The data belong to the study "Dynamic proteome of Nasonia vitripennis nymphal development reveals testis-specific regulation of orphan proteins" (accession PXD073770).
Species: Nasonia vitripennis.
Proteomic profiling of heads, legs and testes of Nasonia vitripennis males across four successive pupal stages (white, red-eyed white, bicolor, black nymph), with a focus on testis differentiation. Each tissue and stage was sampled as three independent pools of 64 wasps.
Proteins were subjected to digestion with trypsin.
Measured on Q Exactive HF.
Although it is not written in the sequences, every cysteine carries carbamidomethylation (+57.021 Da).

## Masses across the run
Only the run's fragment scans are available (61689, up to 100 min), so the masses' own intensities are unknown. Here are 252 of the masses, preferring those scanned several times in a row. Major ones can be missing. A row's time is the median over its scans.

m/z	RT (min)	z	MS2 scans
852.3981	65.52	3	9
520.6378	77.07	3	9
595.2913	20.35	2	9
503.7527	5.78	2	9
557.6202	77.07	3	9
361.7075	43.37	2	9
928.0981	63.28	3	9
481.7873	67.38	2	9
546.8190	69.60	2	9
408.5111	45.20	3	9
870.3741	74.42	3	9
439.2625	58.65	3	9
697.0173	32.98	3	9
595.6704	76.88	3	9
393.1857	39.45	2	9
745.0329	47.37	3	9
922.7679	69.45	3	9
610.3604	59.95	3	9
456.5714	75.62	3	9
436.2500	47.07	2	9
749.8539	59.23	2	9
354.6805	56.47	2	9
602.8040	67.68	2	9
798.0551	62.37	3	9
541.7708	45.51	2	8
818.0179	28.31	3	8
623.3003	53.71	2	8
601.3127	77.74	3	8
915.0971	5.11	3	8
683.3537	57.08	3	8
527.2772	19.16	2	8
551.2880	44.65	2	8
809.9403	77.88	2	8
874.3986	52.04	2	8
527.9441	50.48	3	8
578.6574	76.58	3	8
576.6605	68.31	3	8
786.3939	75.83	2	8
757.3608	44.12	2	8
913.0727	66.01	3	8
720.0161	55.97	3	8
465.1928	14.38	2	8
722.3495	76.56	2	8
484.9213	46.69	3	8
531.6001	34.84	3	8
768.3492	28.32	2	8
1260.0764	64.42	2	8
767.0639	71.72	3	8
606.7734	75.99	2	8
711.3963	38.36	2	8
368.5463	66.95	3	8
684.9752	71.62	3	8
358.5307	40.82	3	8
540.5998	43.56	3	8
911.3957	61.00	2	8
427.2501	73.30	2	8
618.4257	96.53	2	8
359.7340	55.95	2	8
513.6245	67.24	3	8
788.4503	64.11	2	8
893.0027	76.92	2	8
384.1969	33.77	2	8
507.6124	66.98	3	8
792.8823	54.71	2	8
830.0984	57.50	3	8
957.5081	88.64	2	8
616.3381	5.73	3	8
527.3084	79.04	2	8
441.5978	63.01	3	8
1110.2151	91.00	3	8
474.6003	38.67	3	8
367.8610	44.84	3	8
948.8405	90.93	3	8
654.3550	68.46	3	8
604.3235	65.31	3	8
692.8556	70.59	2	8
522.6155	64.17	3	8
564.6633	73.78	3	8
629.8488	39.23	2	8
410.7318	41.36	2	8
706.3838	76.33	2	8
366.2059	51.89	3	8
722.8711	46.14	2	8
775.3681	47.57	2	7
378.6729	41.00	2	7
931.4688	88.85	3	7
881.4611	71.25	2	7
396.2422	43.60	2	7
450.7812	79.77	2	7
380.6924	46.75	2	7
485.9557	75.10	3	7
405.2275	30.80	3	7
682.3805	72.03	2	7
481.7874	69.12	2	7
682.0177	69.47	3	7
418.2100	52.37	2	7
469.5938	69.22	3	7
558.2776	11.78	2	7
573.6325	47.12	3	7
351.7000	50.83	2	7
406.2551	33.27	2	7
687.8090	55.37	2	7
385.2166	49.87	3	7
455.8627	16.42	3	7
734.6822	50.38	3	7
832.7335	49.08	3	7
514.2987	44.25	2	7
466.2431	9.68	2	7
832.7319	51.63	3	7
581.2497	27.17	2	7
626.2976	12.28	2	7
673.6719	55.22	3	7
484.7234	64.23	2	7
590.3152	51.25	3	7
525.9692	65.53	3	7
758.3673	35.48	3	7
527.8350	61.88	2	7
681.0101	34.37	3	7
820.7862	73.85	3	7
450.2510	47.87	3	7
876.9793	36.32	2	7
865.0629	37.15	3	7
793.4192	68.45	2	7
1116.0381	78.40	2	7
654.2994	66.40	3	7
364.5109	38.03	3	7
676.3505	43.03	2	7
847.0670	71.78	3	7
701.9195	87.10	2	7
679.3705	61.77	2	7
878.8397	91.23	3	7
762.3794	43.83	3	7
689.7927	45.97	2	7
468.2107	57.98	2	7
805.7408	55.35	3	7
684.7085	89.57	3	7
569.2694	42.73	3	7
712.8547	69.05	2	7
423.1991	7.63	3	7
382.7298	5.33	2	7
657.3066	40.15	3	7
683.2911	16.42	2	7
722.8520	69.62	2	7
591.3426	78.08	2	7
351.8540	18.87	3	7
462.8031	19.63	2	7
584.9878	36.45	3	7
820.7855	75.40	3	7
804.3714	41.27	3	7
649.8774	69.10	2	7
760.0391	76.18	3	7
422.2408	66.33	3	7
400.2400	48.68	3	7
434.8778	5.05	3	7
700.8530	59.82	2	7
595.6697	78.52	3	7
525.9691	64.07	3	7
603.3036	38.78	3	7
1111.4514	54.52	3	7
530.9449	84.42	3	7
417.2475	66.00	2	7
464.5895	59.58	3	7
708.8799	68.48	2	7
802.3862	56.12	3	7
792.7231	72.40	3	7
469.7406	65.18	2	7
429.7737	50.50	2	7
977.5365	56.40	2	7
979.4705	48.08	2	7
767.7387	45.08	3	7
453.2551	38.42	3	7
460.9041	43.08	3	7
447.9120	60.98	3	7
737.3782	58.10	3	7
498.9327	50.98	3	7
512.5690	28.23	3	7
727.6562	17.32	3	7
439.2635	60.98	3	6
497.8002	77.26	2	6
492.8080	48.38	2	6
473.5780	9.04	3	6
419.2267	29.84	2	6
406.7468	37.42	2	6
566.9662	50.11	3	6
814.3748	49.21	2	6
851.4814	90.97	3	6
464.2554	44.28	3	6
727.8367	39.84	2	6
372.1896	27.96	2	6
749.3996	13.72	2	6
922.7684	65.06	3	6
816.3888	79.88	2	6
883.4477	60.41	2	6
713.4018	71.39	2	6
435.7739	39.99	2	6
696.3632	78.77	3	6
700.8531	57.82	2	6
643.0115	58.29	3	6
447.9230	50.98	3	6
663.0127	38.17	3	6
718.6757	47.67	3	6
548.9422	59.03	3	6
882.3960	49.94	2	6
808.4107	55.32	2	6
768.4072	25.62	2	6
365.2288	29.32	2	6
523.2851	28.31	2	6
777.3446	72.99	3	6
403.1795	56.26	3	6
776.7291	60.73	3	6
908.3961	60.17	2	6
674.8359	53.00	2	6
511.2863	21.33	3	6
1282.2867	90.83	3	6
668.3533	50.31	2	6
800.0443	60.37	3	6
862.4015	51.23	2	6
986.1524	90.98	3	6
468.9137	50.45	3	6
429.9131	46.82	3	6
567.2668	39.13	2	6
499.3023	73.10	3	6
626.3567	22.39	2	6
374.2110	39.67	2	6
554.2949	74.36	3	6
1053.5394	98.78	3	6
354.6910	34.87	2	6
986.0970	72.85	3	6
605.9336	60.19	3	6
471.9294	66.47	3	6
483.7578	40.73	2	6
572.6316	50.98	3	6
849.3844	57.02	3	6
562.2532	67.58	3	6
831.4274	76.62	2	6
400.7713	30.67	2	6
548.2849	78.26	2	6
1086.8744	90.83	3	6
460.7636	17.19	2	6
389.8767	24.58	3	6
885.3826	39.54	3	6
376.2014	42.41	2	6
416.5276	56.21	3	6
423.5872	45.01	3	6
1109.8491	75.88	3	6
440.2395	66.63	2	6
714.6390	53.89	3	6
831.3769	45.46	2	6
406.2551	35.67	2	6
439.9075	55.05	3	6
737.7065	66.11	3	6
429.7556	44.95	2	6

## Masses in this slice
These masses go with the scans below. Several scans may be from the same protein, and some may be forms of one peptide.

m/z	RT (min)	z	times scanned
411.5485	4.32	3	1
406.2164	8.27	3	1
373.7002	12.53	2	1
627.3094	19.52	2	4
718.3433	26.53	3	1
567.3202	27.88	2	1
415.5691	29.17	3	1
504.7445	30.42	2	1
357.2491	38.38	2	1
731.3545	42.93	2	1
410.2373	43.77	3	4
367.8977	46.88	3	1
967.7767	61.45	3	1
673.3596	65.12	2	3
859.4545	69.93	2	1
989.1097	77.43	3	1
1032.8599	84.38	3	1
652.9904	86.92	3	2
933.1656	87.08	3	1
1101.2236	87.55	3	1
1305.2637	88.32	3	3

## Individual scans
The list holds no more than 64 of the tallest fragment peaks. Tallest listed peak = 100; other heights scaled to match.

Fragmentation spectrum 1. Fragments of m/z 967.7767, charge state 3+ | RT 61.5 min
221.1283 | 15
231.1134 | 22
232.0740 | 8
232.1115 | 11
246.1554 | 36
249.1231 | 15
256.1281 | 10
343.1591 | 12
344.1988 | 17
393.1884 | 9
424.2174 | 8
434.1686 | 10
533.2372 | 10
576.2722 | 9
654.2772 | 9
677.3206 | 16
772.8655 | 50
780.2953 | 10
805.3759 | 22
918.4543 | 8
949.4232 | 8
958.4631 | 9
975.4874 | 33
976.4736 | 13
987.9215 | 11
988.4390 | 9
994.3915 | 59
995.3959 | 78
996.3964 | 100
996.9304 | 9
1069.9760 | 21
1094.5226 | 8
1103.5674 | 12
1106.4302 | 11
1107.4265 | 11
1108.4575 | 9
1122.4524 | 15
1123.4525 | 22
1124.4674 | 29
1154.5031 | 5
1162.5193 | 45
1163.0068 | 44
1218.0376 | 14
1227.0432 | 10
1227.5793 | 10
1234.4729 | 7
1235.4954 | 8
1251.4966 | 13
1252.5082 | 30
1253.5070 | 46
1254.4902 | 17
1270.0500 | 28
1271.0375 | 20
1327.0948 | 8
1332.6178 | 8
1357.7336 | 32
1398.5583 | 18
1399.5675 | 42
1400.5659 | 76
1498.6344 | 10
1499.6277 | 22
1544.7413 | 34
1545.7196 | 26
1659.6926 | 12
Matches: no reliable match

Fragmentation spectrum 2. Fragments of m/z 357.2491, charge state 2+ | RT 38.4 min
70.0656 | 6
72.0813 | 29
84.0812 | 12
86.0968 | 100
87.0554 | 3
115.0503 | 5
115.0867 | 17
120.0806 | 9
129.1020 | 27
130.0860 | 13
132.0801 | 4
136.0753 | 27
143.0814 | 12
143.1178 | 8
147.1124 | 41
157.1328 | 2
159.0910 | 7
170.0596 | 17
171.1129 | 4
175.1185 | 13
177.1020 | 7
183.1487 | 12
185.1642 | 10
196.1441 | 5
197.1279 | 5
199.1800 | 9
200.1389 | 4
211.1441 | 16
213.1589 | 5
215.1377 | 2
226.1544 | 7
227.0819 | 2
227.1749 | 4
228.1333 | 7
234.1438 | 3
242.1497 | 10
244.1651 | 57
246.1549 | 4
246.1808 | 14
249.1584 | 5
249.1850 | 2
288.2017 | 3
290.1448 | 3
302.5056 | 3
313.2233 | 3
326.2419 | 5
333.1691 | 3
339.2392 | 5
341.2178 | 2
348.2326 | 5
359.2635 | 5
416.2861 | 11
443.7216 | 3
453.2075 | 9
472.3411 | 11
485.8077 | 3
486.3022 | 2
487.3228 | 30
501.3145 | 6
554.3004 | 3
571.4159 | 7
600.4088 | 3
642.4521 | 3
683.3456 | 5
Matches:
#1 AAVLLVK - 50%
#2 AAVIIVK - 50%
The I/L forms fit the peaks equally well.
Protein: Amidohydrolase-related domain-containing protein (A0A7M7QZT6)
Annotation (first sequence):
| m/z | ion |
|---|---|
| 147.1124 | y1 |
| 246.1808 | y2 |
| 359.2635 | y3 |
| 571.4159 | y5 |
| 642.4521 | y6 |
| 143.0814 | b2 |
| 242.1497 | b3 |
| 129.1020 | y1-18 |
| 130.0860 | y1-17 |
| 115.0867 | a2 |
| 326.2419 | VLL internal |
| 72.0813 | imm. V |
| 84.0812 | imm. K-17 |
| 86.0968 | imm. L/I |

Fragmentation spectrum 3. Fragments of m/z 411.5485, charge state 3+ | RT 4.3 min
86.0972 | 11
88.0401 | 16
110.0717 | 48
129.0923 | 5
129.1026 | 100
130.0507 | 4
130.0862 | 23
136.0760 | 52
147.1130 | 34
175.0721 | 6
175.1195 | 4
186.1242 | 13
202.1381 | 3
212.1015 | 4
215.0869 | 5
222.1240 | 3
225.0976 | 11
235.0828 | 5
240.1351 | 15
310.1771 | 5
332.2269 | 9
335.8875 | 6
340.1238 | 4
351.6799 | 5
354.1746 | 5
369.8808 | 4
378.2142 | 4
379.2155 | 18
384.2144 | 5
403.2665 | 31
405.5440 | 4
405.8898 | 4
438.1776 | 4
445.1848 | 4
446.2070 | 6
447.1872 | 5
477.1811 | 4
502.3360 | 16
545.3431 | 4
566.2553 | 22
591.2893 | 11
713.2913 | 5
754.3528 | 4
Matches:
#1 EKNPDM[+15.9949]VAGKK - 90%
Protein: Eukaryotic translation initiation factor 2 subunit 2 (100120982, A0A7M7IWJ0)
Annotation:
| m/z | ion |
|---|---|
| 147.1130 | y1 |
| 332.2269 | y3 |
| 403.2665 | y4 |
| 202.1381 | y4(2+) |
| 502.3360 | y5 |
| 129.1026 | y1-18 |
| 130.0862 | y1-17 |
| 240.1351 | b2-18 |
| 354.1746 | b3-18 |
| 566.2553 | b5-18 |
| 713.2913 | b6-18 |
| 405.5440 | p-18(3+) |
| 88.0401 | imm. D |

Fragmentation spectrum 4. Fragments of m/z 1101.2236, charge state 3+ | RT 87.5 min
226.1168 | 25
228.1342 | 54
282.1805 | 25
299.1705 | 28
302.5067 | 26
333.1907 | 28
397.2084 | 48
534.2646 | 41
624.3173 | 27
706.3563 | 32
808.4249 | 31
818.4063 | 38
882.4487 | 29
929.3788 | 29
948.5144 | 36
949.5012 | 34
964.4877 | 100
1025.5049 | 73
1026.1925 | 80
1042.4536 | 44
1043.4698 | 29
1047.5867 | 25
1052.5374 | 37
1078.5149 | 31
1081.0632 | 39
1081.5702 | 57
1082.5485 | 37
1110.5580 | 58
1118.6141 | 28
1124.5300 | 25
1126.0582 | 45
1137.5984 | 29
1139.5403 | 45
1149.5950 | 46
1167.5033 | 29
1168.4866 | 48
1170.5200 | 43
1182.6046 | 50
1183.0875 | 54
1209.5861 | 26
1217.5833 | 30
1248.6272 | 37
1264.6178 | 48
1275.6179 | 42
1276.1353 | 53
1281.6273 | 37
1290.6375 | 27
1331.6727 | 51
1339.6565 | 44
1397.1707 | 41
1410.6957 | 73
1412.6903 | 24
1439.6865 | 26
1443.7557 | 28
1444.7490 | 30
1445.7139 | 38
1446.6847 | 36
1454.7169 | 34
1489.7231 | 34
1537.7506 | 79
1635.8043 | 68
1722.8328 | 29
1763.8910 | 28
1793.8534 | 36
Matches:
#1 NLPAIDQWLTENLASPQPFDKDALQYWK - 98%
Protein: Aminopeptidase (A0A7M7GI85)
Annotation:
| m/z | ion |
|---|---|
| 333.1907 | y2 |
| 624.3173 | y4 |
| 808.4249 | y6 |
| 1410.6957 | y11 |
| 1635.8043 | y13 |
| 818.4063 | y13(2+) |
| 1722.8328 | y14 |
| 1793.8534 | y15 |
| 1126.0582 | y19(2+) |
| 1182.6046 | y20(2+) |
| 1275.6179 | y21(2+) |
| 1397.1707 | y23(2+) |
| 1537.7506 | y26(2+) |
| 1025.5049 | y26(3+) |
| 228.1342 | b2 |
| 1281.6273 | b11 |
| 1763.8910 | b16 |
| 1339.6565 | b24(2+) |
| 1264.6178 | b11-17 |
| 282.1805 | LPA internal |
| 299.1705 | NLA internal |
| 397.2084 | PAID internal |

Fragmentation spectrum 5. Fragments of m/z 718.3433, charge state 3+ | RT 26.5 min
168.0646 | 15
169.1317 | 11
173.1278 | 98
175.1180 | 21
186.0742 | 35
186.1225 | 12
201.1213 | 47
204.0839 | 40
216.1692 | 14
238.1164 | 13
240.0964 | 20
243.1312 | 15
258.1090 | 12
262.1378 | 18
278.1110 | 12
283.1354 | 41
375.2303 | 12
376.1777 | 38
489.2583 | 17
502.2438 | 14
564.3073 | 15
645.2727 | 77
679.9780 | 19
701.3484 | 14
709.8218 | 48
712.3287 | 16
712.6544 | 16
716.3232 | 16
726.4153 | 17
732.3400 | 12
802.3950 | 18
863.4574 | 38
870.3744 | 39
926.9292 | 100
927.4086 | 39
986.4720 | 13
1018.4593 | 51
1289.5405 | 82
Matches:
#1 NGKIEAIHPCANDNEINDK as its M+1 isotope - 90%
Protein: Amidohydrolase-related domain-containing protein (A0A7M7QZT6)
Annotation:
| m/z | ion |
|---|---|
| 262.1378 | y2 |
| 376.1777 | y3 |
| 489.2583 | y4 |
| 732.3400 | y6 |
| 1289.5405 | y11 |
| 645.2727 | y11(2+) |
| 870.3744 | y15(2+) |
| 926.9292 | y16(2+) |
| 726.4153 | b7 |
| 863.4574 | b8 |
| 283.1354 | b3-17 |
| 712.3287 | p-17(3+) |
| 186.1225 | GK internal |
| 243.1312 | IE internal |

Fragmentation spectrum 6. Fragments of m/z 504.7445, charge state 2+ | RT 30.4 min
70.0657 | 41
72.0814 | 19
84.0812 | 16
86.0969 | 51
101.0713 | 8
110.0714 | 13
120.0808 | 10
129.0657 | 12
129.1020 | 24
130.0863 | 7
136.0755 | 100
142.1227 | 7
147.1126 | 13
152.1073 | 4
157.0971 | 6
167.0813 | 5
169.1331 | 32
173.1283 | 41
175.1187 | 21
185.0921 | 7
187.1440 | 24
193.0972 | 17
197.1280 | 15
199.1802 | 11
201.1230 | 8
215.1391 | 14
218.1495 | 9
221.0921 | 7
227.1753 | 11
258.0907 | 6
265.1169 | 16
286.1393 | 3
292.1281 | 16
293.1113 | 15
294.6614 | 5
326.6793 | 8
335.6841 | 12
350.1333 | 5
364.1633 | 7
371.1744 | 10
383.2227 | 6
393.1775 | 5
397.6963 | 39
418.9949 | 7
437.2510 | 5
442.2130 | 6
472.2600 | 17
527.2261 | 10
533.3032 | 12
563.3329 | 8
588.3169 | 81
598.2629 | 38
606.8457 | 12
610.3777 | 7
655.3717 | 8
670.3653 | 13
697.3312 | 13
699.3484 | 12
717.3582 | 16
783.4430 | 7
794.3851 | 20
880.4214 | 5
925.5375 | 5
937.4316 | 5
Matches:
#1 AGYEPCIAK - 99%
Protein: Aminopeptidase (A0A7M7GI85)
Annotation:
| m/z | ion |
|---|---|
| 147.1126 | y1 |
| 218.1495 | y2 |
| 588.3169 | y5 |
| 294.6614 | y5(2+) |
| 717.3582 | y6 |
| 880.4214 | y7 |
| 129.0657 | b2 |
| 292.1281 | b3 |
| 129.1020 | y1-18 |
| 130.0863 | y1-17 |
| 201.1230 | y2-17 |
| 699.3484 | y6-18 |
| 101.0713 | a2 |
| 350.1333 | GYE internal |
| 371.1744 | PCI internal |
| 442.2130 | PCIA internal |
| 70.0657 | imm. P |
| 84.0812 | imm. K-17 |
| 86.0969 | imm. L/I |
| 136.0755 | imm. Y |
Likely interfering peptide: LTPVAYGCK (2+, m/z 504.76): b2 215.1391, y3 364.1633, y4 527.2261, y5 598.2629, y6 697.3312, y7 794.3851

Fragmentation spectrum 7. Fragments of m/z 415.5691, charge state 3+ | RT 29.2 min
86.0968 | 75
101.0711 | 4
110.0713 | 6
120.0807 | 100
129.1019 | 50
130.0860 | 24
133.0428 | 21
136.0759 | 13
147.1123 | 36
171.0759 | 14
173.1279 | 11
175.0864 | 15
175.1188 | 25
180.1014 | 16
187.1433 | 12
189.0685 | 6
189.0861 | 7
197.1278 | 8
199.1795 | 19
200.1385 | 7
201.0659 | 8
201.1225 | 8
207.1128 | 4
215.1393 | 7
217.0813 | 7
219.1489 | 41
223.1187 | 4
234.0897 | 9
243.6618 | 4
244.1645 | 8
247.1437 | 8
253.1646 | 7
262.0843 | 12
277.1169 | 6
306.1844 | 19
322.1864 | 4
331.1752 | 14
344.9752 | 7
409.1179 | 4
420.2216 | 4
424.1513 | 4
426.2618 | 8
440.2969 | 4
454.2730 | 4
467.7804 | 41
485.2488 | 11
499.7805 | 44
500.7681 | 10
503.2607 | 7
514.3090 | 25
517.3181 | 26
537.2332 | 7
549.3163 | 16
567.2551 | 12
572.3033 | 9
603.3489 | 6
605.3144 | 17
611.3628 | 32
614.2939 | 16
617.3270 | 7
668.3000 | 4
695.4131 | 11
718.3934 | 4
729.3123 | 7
Matches:
#1 FVM[+15.9949]RPPQVVR - 98%
Protein: Eukaryotic translation initiation factor 2 subunit 2 (100120982, A0A7M7IWJ0)
Annotation:
| m/z | ion |
|---|---|
| 175.1188 | y1 |
| 695.4131 | y6 |
| 426.2618 | y7(2+) |
| 499.7805 | y8(2+) |
| 549.3163 | y9(2+) |
| 247.1437 | b2 |
| 467.7804 | y8-64(2+) |
| 517.3181 | y9-64(2+) |
| 219.1489 | a2 |
| 101.0711 | imm. Q |
| 120.0807 | imm. F |

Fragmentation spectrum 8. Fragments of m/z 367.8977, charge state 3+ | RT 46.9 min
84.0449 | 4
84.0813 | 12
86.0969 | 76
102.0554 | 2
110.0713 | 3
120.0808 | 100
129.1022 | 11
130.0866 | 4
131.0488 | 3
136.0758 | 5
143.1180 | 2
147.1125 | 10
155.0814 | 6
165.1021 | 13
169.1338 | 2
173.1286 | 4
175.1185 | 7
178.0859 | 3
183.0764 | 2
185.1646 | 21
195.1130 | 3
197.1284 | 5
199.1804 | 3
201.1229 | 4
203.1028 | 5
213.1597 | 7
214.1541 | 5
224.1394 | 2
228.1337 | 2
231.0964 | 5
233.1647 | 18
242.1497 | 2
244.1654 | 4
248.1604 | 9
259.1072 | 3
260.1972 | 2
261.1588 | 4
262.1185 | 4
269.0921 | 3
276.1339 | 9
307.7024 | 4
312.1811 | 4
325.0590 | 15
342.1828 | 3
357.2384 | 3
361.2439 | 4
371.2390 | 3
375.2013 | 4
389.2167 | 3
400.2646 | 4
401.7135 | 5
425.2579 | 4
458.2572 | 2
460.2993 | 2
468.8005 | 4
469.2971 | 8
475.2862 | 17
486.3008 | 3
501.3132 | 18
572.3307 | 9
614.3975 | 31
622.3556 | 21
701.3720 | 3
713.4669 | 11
Matches:
#1 FQLVLTRPK - 99%
Protein: Aminopeptidase (A0A7M7GI85)
Annotation:
| m/z | ion |
|---|---|
| 147.1125 | y1 |
| 244.1654 | y2 |
| 400.2646 | y3 |
| 501.3132 | y4 |
| 614.3975 | y5 |
| 307.7024 | y5(2+) |
| 713.4669 | y6 |
| 357.2384 | y6(2+) |
| 276.1339 | b2 |
| 389.2167 | b3 |
| 129.1022 | y1-18 |
| 130.0866 | y1-17 |
| 468.8005 | y8-18(2+) |
| 469.2971 | y8-17(2+) |
| 259.1072 | b2-17 |
| 185.1646 | LV-28 internal |
| 213.1597 | LV internal |
| 214.1541 | QL-28 internal |
| 242.1497 | QL internal |
| 371.2390 | LTR internal |
| 84.0449 | imm. Q-17 |
| 84.0813 | imm. K-17 |
| 86.0969 | imm. L/I |
| 120.0808 | imm. F |

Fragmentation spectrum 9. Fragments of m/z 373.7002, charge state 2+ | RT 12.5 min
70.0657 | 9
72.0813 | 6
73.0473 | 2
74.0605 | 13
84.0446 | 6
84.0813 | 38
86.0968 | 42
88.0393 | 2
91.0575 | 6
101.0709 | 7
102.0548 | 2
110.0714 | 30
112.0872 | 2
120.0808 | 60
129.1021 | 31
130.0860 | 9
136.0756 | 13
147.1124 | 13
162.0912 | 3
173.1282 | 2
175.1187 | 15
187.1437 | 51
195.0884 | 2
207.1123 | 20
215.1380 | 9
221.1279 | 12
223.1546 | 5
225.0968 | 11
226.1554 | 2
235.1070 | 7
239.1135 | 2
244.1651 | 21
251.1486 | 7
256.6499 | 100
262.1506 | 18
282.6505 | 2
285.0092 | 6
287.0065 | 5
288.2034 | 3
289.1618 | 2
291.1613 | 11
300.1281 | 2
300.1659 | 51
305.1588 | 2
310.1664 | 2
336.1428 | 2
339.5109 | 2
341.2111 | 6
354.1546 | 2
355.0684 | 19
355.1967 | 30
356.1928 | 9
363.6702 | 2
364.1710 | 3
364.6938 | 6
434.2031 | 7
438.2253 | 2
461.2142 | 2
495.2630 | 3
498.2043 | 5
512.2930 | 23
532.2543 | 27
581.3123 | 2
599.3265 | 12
Matches:
#1 TLAGCPK - 90%
Protein: Aminopeptidase (A0A7M7GI85)
Annotation:
| m/z | ion |
|---|---|
| 147.1124 | y1 |
| 244.1651 | y2 |
| 461.2142 | y4 |
| 532.2543 | y5 |
| 215.1380 | b2 |
| 129.1021 | y1-18 |
| 130.0860 | y1-17 |
| 226.1554 | y2-18 |
| 74.0605 | a1 |
| 187.1437 | a2 |
| 364.6938 | p-18(2+) |
| 70.0657 | imm. P |
| 84.0813 | imm. K-17 |
| 86.0968 | imm. L/I |

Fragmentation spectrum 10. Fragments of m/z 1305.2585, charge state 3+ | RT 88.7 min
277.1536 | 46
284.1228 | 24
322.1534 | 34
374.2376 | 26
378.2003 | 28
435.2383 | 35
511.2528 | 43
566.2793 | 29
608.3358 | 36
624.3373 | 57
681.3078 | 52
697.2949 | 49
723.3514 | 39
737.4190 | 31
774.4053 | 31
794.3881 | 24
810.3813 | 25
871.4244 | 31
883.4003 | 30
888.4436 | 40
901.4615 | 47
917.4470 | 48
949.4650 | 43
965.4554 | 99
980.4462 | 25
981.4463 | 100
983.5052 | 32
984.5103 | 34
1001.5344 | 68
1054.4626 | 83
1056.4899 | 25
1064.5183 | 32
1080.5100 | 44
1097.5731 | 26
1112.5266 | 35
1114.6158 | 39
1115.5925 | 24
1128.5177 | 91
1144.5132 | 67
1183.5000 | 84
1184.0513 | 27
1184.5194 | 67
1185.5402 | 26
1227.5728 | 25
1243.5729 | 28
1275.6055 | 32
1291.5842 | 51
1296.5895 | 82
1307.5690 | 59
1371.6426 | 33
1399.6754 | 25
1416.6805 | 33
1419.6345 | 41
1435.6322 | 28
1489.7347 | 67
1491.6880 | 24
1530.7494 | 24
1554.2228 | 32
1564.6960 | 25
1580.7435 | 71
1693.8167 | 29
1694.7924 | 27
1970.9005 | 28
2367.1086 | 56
Matches: unassigned
A peptide near this m/z would explain some peaks: IYTPEGLNILGNMIEGNADSMNEQYYGNIDM[+15.9949]LM[+15.9949]R (3+, m/z 1304.59): b2 277.1536, y2 322.1534, b3 378.2003, y3 435.2383, b7 774.4053, y6 810.3813, b8 888.4436, y8 981.4463, b9 1001.5344, b10 1114.6158, y9 1144.5132, y10 1307.5690, y11 1435.6322

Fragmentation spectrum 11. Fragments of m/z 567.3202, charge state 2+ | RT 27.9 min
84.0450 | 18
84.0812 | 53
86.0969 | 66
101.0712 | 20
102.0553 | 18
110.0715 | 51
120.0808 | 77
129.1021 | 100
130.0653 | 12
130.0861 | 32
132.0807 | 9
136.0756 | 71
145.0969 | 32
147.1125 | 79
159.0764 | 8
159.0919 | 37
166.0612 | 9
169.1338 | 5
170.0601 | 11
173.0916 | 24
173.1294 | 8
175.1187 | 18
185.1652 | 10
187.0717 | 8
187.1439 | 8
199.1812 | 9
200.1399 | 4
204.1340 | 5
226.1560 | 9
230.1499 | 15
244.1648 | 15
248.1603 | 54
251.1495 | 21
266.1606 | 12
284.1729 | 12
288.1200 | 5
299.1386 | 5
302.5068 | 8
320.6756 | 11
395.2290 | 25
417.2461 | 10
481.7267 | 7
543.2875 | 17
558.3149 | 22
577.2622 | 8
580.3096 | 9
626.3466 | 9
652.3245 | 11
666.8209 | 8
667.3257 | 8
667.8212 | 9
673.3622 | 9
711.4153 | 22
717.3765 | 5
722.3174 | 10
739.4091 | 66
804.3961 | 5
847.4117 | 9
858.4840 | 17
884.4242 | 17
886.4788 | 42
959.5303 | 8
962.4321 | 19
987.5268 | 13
Matches:
#1 RIEGSPVFTK - 99%
Protein: Aminopeptidase (A0A7M7GI85)
Annotation:
| m/z | ion |
|---|---|
| 147.1125 | y1 |
| 248.1603 | y2 |
| 395.2290 | y3 |
| 543.2875 | b5 |
| 320.6756 | b6(2+) |
| 739.4091 | b7 |
| 886.4788 | b8 |
| 987.5268 | b9 |
| 129.1021 | y1-18 |
| 130.0861 | y1-17 |
| 230.1499 | y2-18 |
| 847.4117 | y8-17 |
| 711.4153 | a7 |
| 858.4840 | a8 |
| 959.5303 | a9 |
| 558.3149 | p-18(2+) |
| 84.0450 | imm. E-18 |
| 84.0812 | imm. K-17 |
| 86.0969 | imm. L/I |
| 102.0553 | imm. E |
| 120.0808 | imm. F |

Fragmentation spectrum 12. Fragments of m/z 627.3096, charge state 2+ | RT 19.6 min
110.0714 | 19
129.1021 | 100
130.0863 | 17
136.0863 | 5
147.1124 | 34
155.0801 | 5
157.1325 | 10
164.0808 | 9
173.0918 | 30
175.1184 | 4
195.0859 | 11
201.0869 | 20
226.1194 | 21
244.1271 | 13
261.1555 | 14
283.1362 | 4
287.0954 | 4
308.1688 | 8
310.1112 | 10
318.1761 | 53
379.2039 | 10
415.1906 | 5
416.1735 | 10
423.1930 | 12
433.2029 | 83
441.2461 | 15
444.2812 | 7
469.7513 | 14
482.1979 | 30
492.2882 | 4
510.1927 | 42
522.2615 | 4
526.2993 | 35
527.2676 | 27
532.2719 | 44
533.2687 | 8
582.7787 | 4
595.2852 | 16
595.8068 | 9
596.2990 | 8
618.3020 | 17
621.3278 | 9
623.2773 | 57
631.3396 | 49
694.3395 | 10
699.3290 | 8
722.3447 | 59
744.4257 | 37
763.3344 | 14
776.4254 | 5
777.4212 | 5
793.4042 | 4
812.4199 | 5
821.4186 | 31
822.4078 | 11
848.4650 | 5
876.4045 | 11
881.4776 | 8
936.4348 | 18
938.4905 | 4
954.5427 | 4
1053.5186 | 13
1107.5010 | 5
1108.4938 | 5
Matches: no confident match

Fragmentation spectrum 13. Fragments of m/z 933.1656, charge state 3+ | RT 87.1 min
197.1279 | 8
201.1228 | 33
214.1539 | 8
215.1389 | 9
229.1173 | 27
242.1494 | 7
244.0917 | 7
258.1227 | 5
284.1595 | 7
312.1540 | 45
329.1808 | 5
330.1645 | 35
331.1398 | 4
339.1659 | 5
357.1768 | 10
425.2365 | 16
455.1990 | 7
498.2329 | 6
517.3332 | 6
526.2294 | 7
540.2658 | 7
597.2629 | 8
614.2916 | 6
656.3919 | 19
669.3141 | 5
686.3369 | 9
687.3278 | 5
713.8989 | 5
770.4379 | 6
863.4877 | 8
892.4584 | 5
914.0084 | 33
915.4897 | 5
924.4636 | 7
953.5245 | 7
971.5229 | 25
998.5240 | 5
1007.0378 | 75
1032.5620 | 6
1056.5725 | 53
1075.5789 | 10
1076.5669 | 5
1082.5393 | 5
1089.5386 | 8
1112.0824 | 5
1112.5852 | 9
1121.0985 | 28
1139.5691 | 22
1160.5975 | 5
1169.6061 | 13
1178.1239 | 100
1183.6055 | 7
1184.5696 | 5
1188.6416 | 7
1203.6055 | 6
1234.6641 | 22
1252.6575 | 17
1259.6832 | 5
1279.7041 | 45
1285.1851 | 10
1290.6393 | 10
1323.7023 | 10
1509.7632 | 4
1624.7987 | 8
Matches:
#1 DLTINEVADTWIDQERLPLVTVTR - 99%
Protein: Aminopeptidase (A0A7M7GI85)
Annotation:
| m/z | ion |
|---|---|
| 656.3919 | y11(2+) |
| 713.8989 | y12(2+) |
| 770.4379 | y13(2+) |
| 863.4877 | y14(2+) |
| 914.0084 | y15(2+) |
| 971.5229 | y16(2+) |
| 1007.0378 | y17(2+) |
| 1056.5725 | y18(2+) |
| 1121.0985 | y19(2+) |
| 1178.1239 | y20(2+) |
| 1234.6641 | y21(2+) |
| 1285.1851 | y22(2+) |
| 229.1173 | b2 |
| 330.1645 | b3 |
| 686.3369 | b6 |
| 1112.0824 | b19(2+) |
| 998.5240 | y17-17(2+) |
| 1112.5852 | y19-17(2+) |
| 1169.6061 | y20-17(2+) |
| 312.1540 | b3-18 |
| 425.2365 | b4-18 |
| 540.2658 | b5-17 |
| 669.3141 | b6-17 |
| 1203.6055 | b21-17(2+) |
| 1252.6575 | b22-18(2+) |
| 201.1228 | a2 |
| 197.1279 | LT-18 internal |
| 215.1389 | LT internal |
| 244.0917 | NE internal |
| 329.1808 | TIN internal |
| 339.1659 | INE-18 internal |
| 357.1768 | INE internal |

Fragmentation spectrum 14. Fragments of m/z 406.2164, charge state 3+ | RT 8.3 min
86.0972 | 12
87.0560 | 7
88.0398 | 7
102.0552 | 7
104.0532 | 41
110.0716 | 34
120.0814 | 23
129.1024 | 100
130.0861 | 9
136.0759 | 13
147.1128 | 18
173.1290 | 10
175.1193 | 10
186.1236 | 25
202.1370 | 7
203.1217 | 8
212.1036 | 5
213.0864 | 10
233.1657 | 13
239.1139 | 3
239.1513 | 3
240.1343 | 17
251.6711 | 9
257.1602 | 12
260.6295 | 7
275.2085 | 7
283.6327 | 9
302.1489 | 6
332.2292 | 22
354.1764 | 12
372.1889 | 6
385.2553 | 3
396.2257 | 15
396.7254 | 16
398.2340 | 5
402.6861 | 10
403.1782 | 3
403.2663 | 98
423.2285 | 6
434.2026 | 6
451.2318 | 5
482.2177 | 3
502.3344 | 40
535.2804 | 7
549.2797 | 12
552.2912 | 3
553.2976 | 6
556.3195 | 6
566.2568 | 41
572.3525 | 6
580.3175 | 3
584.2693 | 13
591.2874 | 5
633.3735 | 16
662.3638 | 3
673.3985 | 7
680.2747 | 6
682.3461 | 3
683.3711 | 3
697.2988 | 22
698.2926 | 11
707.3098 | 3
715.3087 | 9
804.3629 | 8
Relative to scan 3, this peptide measures about 16.00 Da lighter. Shared peaks include that scan's y1, y3, y4, y4(2+) and y5.
Matches:
#1 EKNPDMVAGKK - 99%
Protein: Eukaryotic translation initiation factor 2 subunit 2 (100120982, A0A7M7IWJ0)
Annotation:
| m/z | ion |
|---|---|
| 147.1128 | y1 |
| 275.2085 | y2 |
| 332.2292 | y3 |
| 403.2663 | y4 |
| 202.1370 | y4(2+) |
| 502.3344 | y5 |
| 251.6711 | y5(2+) |
| 633.3735 | y6 |
| 423.2285 | y8(2+) |
| 372.1889 | b3 |
| 584.2693 | b5 |
| 715.3087 | b6 |
| 129.1024 | y1-18 |
| 130.0861 | y1-17 |
| 385.2553 | y4-18 |
| 240.1343 | b2-18 |
| 354.1764 | b3-18 |
| 451.2318 | b4-18 |
| 566.2568 | b5-18 |
| 283.6327 | b5-18(2+) |
| 697.2988 | b6-18 |
| 434.2026 | b8-18(2+) |
| 102.0552 | a1 |
| 186.1236 | GK internal |
| 212.1036 | NP internal |
| 213.0864 | PD internal |
| 257.1602 | AGK internal |
| 87.0560 | imm. N |
| 88.0398 | imm. D |
| 104.0532 | imm. M |

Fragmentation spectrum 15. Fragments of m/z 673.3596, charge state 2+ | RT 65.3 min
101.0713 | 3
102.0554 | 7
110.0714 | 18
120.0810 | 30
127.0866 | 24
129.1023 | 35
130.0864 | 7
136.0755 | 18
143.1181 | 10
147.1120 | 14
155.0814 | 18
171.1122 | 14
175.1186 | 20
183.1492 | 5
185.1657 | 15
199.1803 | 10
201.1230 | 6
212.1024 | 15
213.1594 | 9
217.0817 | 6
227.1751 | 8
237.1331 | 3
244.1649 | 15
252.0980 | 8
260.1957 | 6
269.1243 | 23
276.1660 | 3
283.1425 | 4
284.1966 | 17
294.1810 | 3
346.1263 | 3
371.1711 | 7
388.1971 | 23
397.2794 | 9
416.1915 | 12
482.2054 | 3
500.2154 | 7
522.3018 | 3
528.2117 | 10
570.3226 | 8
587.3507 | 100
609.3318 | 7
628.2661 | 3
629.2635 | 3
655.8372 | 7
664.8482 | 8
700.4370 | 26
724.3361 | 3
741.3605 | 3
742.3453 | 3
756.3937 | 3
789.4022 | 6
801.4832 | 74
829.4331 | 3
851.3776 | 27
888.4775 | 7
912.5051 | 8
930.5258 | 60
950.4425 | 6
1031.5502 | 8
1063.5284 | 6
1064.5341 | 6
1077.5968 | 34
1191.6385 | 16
Matches:
#1 GPNFETIPTLTR - 99%
Protein: Aminopeptidase (A0A7M7GI85)
Annotation:
| m/z | ion |
|---|---|
| 175.1186 | y1 |
| 276.1660 | y2 |
| 587.3507 | y5 |
| 700.4370 | y6 |
| 801.4832 | y7 |
| 930.5258 | y8 |
| 1077.5968 | y9 |
| 1191.6385 | y10 |
| 155.0814 | b2 |
| 269.1243 | b3 |
| 416.1915 | b4 |
| 570.3226 | y5-17 |
| 912.5051 | y8-18 |
| 252.0980 | b3-17 |
| 528.2117 | b5-17 |
| 628.2661 | b6-18 |
| 629.2635 | b6-17 |
| 741.3605 | b7-18 |
| 742.3453 | b7-17 |
| 127.0866 | a2 |
| 388.1971 | a4 |
| 664.8482 | p-17(2+) |
| 212.1024 | PN internal |
| 102.0554 | imm. E |
| 120.0810 | imm. F |
Likely interfering peptide: AVILVPSDEEFK (2+, m/z 673.86): y1 147.1120, b2 171.1122, b3 284.1966, y2 294.1810, b4 397.2794, y7 851.3776, y8 950.4425, y9 1063.5284

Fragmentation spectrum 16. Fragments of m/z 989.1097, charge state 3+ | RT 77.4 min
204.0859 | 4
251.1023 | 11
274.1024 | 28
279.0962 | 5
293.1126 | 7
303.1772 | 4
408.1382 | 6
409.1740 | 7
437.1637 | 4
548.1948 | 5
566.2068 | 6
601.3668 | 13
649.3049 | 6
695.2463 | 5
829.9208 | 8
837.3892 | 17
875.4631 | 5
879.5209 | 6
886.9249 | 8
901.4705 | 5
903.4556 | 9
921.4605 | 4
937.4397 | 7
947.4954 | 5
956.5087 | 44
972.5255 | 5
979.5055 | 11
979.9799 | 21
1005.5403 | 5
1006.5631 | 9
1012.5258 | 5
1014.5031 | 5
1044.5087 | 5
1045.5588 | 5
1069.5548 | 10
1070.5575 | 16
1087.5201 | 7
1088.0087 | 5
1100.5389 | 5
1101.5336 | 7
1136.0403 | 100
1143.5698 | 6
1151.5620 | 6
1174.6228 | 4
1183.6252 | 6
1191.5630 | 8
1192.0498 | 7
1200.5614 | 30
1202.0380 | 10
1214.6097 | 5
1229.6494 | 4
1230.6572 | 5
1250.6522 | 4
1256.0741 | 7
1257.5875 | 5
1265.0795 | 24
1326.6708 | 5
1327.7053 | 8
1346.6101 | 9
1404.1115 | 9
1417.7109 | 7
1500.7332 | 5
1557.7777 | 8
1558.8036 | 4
Matches:
#1 SADYEEPSQWVGSDRDYTYDELLAR - 90%
Protein: Eukaryotic translation initiation factor 2 subunit 2 (100120982, A0A7M7IWJ0)
Annotation:
| m/z | ion |
|---|---|
| 601.3668 | y5 |
| 1143.5698 | y9 |
| 837.3892 | y14(2+) |
| 886.9249 | y15(2+) |
| 979.9799 | y16(2+) |
| 1087.5201 | y18(2+) |
| 1136.0403 | y19(2+) |
| 1200.5614 | y20(2+) |
| 1265.0795 | y21(2+) |
| 1346.6101 | y22(2+) |
| 1404.1115 | y23(2+) |
| 274.1024 | b3 |
| 437.1637 | b4 |
| 566.2068 | b5 |
| 695.2463 | b6 |
| 1191.5630 | y20-18(2+) |
| 1192.0498 | y20-17(2+) |
| 1256.0741 | y21-18(2+) |
| 548.1948 | b5-18 |
| 409.1740 | a4 |
| 251.1023 | DY-28 internal |
| 279.0962 | DY internal |
| 293.1126 | YE internal |
| 408.1382 | DYE internal |
Likely interfering peptide: VAFTGSTEIGHLIM[+15.9949]QAAGR (2+, m/z 988.00): y3 303.1772, y6 649.3049, y10 1069.5548, b11 1100.5389

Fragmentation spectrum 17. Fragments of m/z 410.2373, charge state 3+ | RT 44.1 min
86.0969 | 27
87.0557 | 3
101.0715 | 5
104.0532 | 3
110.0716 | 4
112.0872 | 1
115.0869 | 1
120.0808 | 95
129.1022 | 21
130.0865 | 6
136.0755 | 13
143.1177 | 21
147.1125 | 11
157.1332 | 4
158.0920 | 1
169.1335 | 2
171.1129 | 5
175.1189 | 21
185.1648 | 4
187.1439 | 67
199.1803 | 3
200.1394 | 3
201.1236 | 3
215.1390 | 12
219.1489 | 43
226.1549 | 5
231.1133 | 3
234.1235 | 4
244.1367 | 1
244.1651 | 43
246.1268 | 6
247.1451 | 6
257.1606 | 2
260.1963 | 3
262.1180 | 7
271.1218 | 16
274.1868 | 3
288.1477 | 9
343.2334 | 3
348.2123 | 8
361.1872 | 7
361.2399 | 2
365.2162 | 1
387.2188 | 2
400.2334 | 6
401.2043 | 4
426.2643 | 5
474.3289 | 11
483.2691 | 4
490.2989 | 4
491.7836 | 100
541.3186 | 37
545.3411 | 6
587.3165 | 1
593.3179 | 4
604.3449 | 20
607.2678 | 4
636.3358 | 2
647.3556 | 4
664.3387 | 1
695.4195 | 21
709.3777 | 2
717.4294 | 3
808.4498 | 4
Against scan 7, this peptide measures about 16.00 Da lighter. Recurring here: scan 7's b2, y1, y6 and y7(2+). Moved by the same mass, divided by the ion's charge: scan 7's y8(2+) to 491.7836, y9(2+) to 541.3186.
Matches:
#1 FVMRPPQVVR - 99%
Protein: Eukaryotic translation initiation factor 2 subunit 2 (100120982, A0A7M7IWJ0)
Annotation:
| m/z | ion |
|---|---|
| 175.1189 | y1 |
| 274.1868 | y2 |
| 695.4195 | y6 |
| 348.2123 | y6(2+) |
| 426.2643 | y7(2+) |
| 491.7836 | y8(2+) |
| 541.3186 | y9(2+) |
| 247.1451 | b2 |
| 158.0920 | y1-17 |
| 257.1606 | y2-17 |
| 483.2691 | y8-17(2+) |
| 219.1489 | a2 |
| 288.1477 | MR internal |
| 387.2188 | VMR internal |
| 101.0715 | imm. Q |
| 104.0532 | imm. M |
| 112.0872 | imm. R-17 |
| 120.0808 | imm. F |

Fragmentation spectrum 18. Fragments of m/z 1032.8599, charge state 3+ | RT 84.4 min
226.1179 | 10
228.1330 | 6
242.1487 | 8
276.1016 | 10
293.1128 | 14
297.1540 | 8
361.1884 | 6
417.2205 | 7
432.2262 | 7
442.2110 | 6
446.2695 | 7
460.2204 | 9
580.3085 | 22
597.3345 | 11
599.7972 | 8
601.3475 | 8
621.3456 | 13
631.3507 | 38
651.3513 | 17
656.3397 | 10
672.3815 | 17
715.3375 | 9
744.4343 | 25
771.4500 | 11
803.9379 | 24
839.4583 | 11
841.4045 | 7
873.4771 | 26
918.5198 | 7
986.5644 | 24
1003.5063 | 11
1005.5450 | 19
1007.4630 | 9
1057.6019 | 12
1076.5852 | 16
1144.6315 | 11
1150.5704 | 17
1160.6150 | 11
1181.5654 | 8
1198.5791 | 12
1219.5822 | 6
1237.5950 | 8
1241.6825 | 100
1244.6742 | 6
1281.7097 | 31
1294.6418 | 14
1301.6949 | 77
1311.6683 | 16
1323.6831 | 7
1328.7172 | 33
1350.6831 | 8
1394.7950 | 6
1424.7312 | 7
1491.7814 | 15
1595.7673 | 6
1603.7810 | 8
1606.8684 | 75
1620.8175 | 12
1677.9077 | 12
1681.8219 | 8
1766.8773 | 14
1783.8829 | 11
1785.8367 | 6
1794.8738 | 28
Matches: unknown
A peptide near this m/z would explain some peaks: STTVTRDELFSLEDSLPQASFVAALNQR (3+, m/z 1032.53): y3 417.2205, y6 672.3815, y7 771.4500, y8 918.5198, b9 1003.5063, y9 1005.5450, y10 1076.5852, b10 1150.5704, y12 1301.6949, b12 1350.6831, b16 1794.8738

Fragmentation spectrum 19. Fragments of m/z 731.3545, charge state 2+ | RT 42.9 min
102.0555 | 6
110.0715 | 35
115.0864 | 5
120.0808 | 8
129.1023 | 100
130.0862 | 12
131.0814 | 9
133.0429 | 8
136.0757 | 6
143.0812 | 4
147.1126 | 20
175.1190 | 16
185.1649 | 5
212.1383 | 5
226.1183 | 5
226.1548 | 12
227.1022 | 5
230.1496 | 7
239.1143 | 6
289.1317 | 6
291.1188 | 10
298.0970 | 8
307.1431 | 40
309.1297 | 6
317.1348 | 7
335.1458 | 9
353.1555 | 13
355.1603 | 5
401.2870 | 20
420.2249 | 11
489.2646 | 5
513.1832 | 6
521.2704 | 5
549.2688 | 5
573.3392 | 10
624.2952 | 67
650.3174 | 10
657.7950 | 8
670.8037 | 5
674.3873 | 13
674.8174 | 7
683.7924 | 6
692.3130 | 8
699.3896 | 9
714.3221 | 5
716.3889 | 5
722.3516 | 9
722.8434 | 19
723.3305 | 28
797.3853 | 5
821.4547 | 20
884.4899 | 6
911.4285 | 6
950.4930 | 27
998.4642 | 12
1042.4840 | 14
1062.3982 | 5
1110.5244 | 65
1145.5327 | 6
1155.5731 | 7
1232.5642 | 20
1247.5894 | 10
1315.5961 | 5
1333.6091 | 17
Matches:
#1 KTSFSNFTEICK - 99%
Protein: Eukaryotic translation initiation factor 2 subunit 2 (100120982, A0A7M7IWJ0)
Annotation:
| m/z | ion |
|---|---|
| 147.1126 | y1 |
| 307.1431 | y2 |
| 420.2249 | y3 |
| 549.2688 | y4 |
| 650.3174 | y5 |
| 797.3853 | y6 |
| 911.4285 | y7 |
| 998.4642 | y8 |
| 1145.5327 | y9 |
| 1232.5642 | y10 |
| 1333.6091 | y11 |
| 230.1496 | b2 |
| 1042.4840 | b9 |
| 1155.5731 | b10 |
| 1315.5961 | b11 |
| 129.1023 | y1-18 |
| 130.0862 | y1-17 |
| 289.1317 | y2-18 |
| 212.1383 | b2-18 |
| 722.3516 | p-18(2+) |
| 722.8434 | p-17(2+) |
| 102.0555 | imm. E |
| 120.0808 | imm. F |
| 133.0429 | imm. C(cam) |
Likely interfering peptide: NTHCEFTGDILR (2+, m/z 731.84): y1 175.1190, b3 353.1555, y3 401.2870, b4 513.1832, y5 573.3392, y6 674.3873, y7 821.4547, y8 950.4930, b9 1062.3982, y9 1110.5244, y10 1247.5894

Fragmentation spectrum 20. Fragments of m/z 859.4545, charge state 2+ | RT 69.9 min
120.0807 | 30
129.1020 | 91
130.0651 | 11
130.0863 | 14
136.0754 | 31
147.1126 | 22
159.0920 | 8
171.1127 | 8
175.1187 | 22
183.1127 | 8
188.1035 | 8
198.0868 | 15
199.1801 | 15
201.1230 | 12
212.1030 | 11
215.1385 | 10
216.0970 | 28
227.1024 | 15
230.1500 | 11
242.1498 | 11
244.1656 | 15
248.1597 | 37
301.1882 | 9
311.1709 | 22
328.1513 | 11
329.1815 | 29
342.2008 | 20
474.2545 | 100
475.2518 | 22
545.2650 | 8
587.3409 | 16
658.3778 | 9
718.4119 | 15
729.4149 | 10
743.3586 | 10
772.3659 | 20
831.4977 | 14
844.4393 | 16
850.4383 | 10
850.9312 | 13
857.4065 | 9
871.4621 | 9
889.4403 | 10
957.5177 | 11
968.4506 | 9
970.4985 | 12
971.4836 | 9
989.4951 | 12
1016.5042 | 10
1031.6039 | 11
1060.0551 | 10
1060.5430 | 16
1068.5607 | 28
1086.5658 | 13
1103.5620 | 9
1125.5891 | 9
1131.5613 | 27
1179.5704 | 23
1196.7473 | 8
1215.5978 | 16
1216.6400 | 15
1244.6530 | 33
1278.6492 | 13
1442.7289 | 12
Matches:
#1 KFNLEELDAALPETK - 99%
Protein: Eukaryotic translation initiation factor 2 subunit 2 (100120982, A0A7M7IWJ0)
Annotation:
| m/z | ion |
|---|---|
| 147.1126 | y1 |
| 248.1597 | y2 |
| 474.2545 | y4 |
| 587.3409 | y5 |
| 658.3778 | y6 |
| 729.4149 | y7 |
| 844.4393 | y8 |
| 957.5177 | y9 |
| 1086.5658 | y10 |
| 1215.5978 | y11 |
| 1442.7289 | y13 |
| 989.4951 | b8 |
| 1060.5430 | b9 |
| 1131.5613 | b10 |
| 1244.6530 | b11 |
| 129.1020 | y1-18 |
| 130.0863 | y1-17 |
| 230.1500 | y2-18 |
| 1068.5607 | y10-18 |
| 743.3586 | b6-18 |
| 971.4836 | b8-18 |
| 850.4383 | p-18(2+) |
| 850.9312 | p-17(2+) |
| 227.1024 | PE internal |
| 328.1513 | PET internal |
| 120.0807 | imm. F |
Likely interfering peptide: NTIIPDDKTSVNTFSIISDKLQK (3+, m/z 859.80): b2 216.0970, b3 329.1815, y6 718.4119, y7 831.4977, y9 1031.6039

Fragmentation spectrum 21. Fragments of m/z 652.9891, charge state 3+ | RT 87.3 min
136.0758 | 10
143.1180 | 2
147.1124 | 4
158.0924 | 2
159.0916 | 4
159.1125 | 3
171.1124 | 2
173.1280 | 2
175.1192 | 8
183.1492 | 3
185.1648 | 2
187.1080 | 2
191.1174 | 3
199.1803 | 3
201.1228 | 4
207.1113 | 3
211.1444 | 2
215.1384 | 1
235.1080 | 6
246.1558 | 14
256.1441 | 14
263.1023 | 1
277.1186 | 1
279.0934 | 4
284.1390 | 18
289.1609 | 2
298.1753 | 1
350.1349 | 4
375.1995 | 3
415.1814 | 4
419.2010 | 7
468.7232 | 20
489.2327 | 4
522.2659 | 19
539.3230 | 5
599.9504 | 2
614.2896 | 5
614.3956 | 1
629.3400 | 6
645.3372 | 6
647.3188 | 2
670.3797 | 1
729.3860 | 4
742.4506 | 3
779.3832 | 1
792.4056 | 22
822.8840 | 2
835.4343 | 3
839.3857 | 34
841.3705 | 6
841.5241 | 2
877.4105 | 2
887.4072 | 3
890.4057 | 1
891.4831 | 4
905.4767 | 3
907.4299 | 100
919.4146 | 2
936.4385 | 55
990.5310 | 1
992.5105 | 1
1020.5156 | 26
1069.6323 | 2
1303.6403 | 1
Matches: unknown

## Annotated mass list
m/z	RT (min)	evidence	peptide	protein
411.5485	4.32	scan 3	EKNPDM[+15.9949]VAGKK	Eukaryotic translation initiation factor 2 subunit 2 (A0A7M7IWJ0)
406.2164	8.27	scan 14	EKNPDMVAGKK	Eukaryotic translation initiation factor 2 subunit 2 (A0A7M7IWJ0)
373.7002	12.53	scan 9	TLAGCPK	Aminopeptidase (A0A7M7GI85)
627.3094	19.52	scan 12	no label	-
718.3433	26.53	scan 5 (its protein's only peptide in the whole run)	NGKIEAIHPCANDNEINDK as its M+1 isotope	Amidohydrolase-related domain-containing protein (A0A7M7QZT6) (rests on one peptide)
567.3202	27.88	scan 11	RIEGSPVFTK	Aminopeptidase (A0A7M7GI85)
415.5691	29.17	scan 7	FVM[+15.9949]RPPQVVR	Eukaryotic translation initiation factor 2 subunit 2 (A0A7M7IWJ0)
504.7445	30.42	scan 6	AGYEPCIAK	Aminopeptidase (A0A7M7GI85)
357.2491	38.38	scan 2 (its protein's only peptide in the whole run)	AAVLLVK (I or L uncertain)	Amidohydrolase-related domain-containing protein (A0A7M7QZT6) (rests on one peptide)
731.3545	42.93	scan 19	KTSFSNFTEICK	Eukaryotic translation initiation factor 2 subunit 2 (A0A7M7IWJ0)
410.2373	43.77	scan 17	FVMRPPQVVR	Eukaryotic translation initiation factor 2 subunit 2 (A0A7M7IWJ0)
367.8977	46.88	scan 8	FQLVLTRPK	Aminopeptidase (A0A7M7GI85)
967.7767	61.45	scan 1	no label	-
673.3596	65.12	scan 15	GPNFETIPTLTR	Aminopeptidase (A0A7M7GI85)
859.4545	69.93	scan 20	KFNLEELDAALPETK	Eukaryotic translation initiation factor 2 subunit 2 (A0A7M7IWJ0)
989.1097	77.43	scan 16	SADYEEPSQWVGSDRDYTYDELLAR	Eukaryotic translation initiation factor 2 subunit 2 (A0A7M7IWJ0)
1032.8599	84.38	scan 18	no label	-
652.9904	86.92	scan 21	no label	-
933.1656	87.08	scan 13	DLTINEVADTWIDQERLPLVTVTR	Aminopeptidase (A0A7M7GI85)
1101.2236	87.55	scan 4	NLPAIDQWLTENLASPQPFDKDALQYWK	Aminopeptidase (A0A7M7GI85)
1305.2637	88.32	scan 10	no label	-

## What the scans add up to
- Scans 2 and 5: 2 peptides of Amidohydrolase-related domain-containing protein (A0A7M7QZT6). These scans cover residues 22-47 of its 320 residues.
- Scans 3, 7, 14, 16, 17, 19 and 20: 5 peptides of Eukaryotic translation initiation factor 2 subunit 2 (100120982, A0A7M7IWJ0). These scans cover residues 74-88, 149-173, 180-190, 193-202 and 207-218 of its 324 residues.
- Scans 4, 6, 8, 9, 11, 13 and 15: 7 peptides of Aminopeptidase (A0A7M7GI85). These scans cover residues 206-214, 517-540, 644-655, 705-714, 756-764, 829-835 and 954-981 of its 994 residues.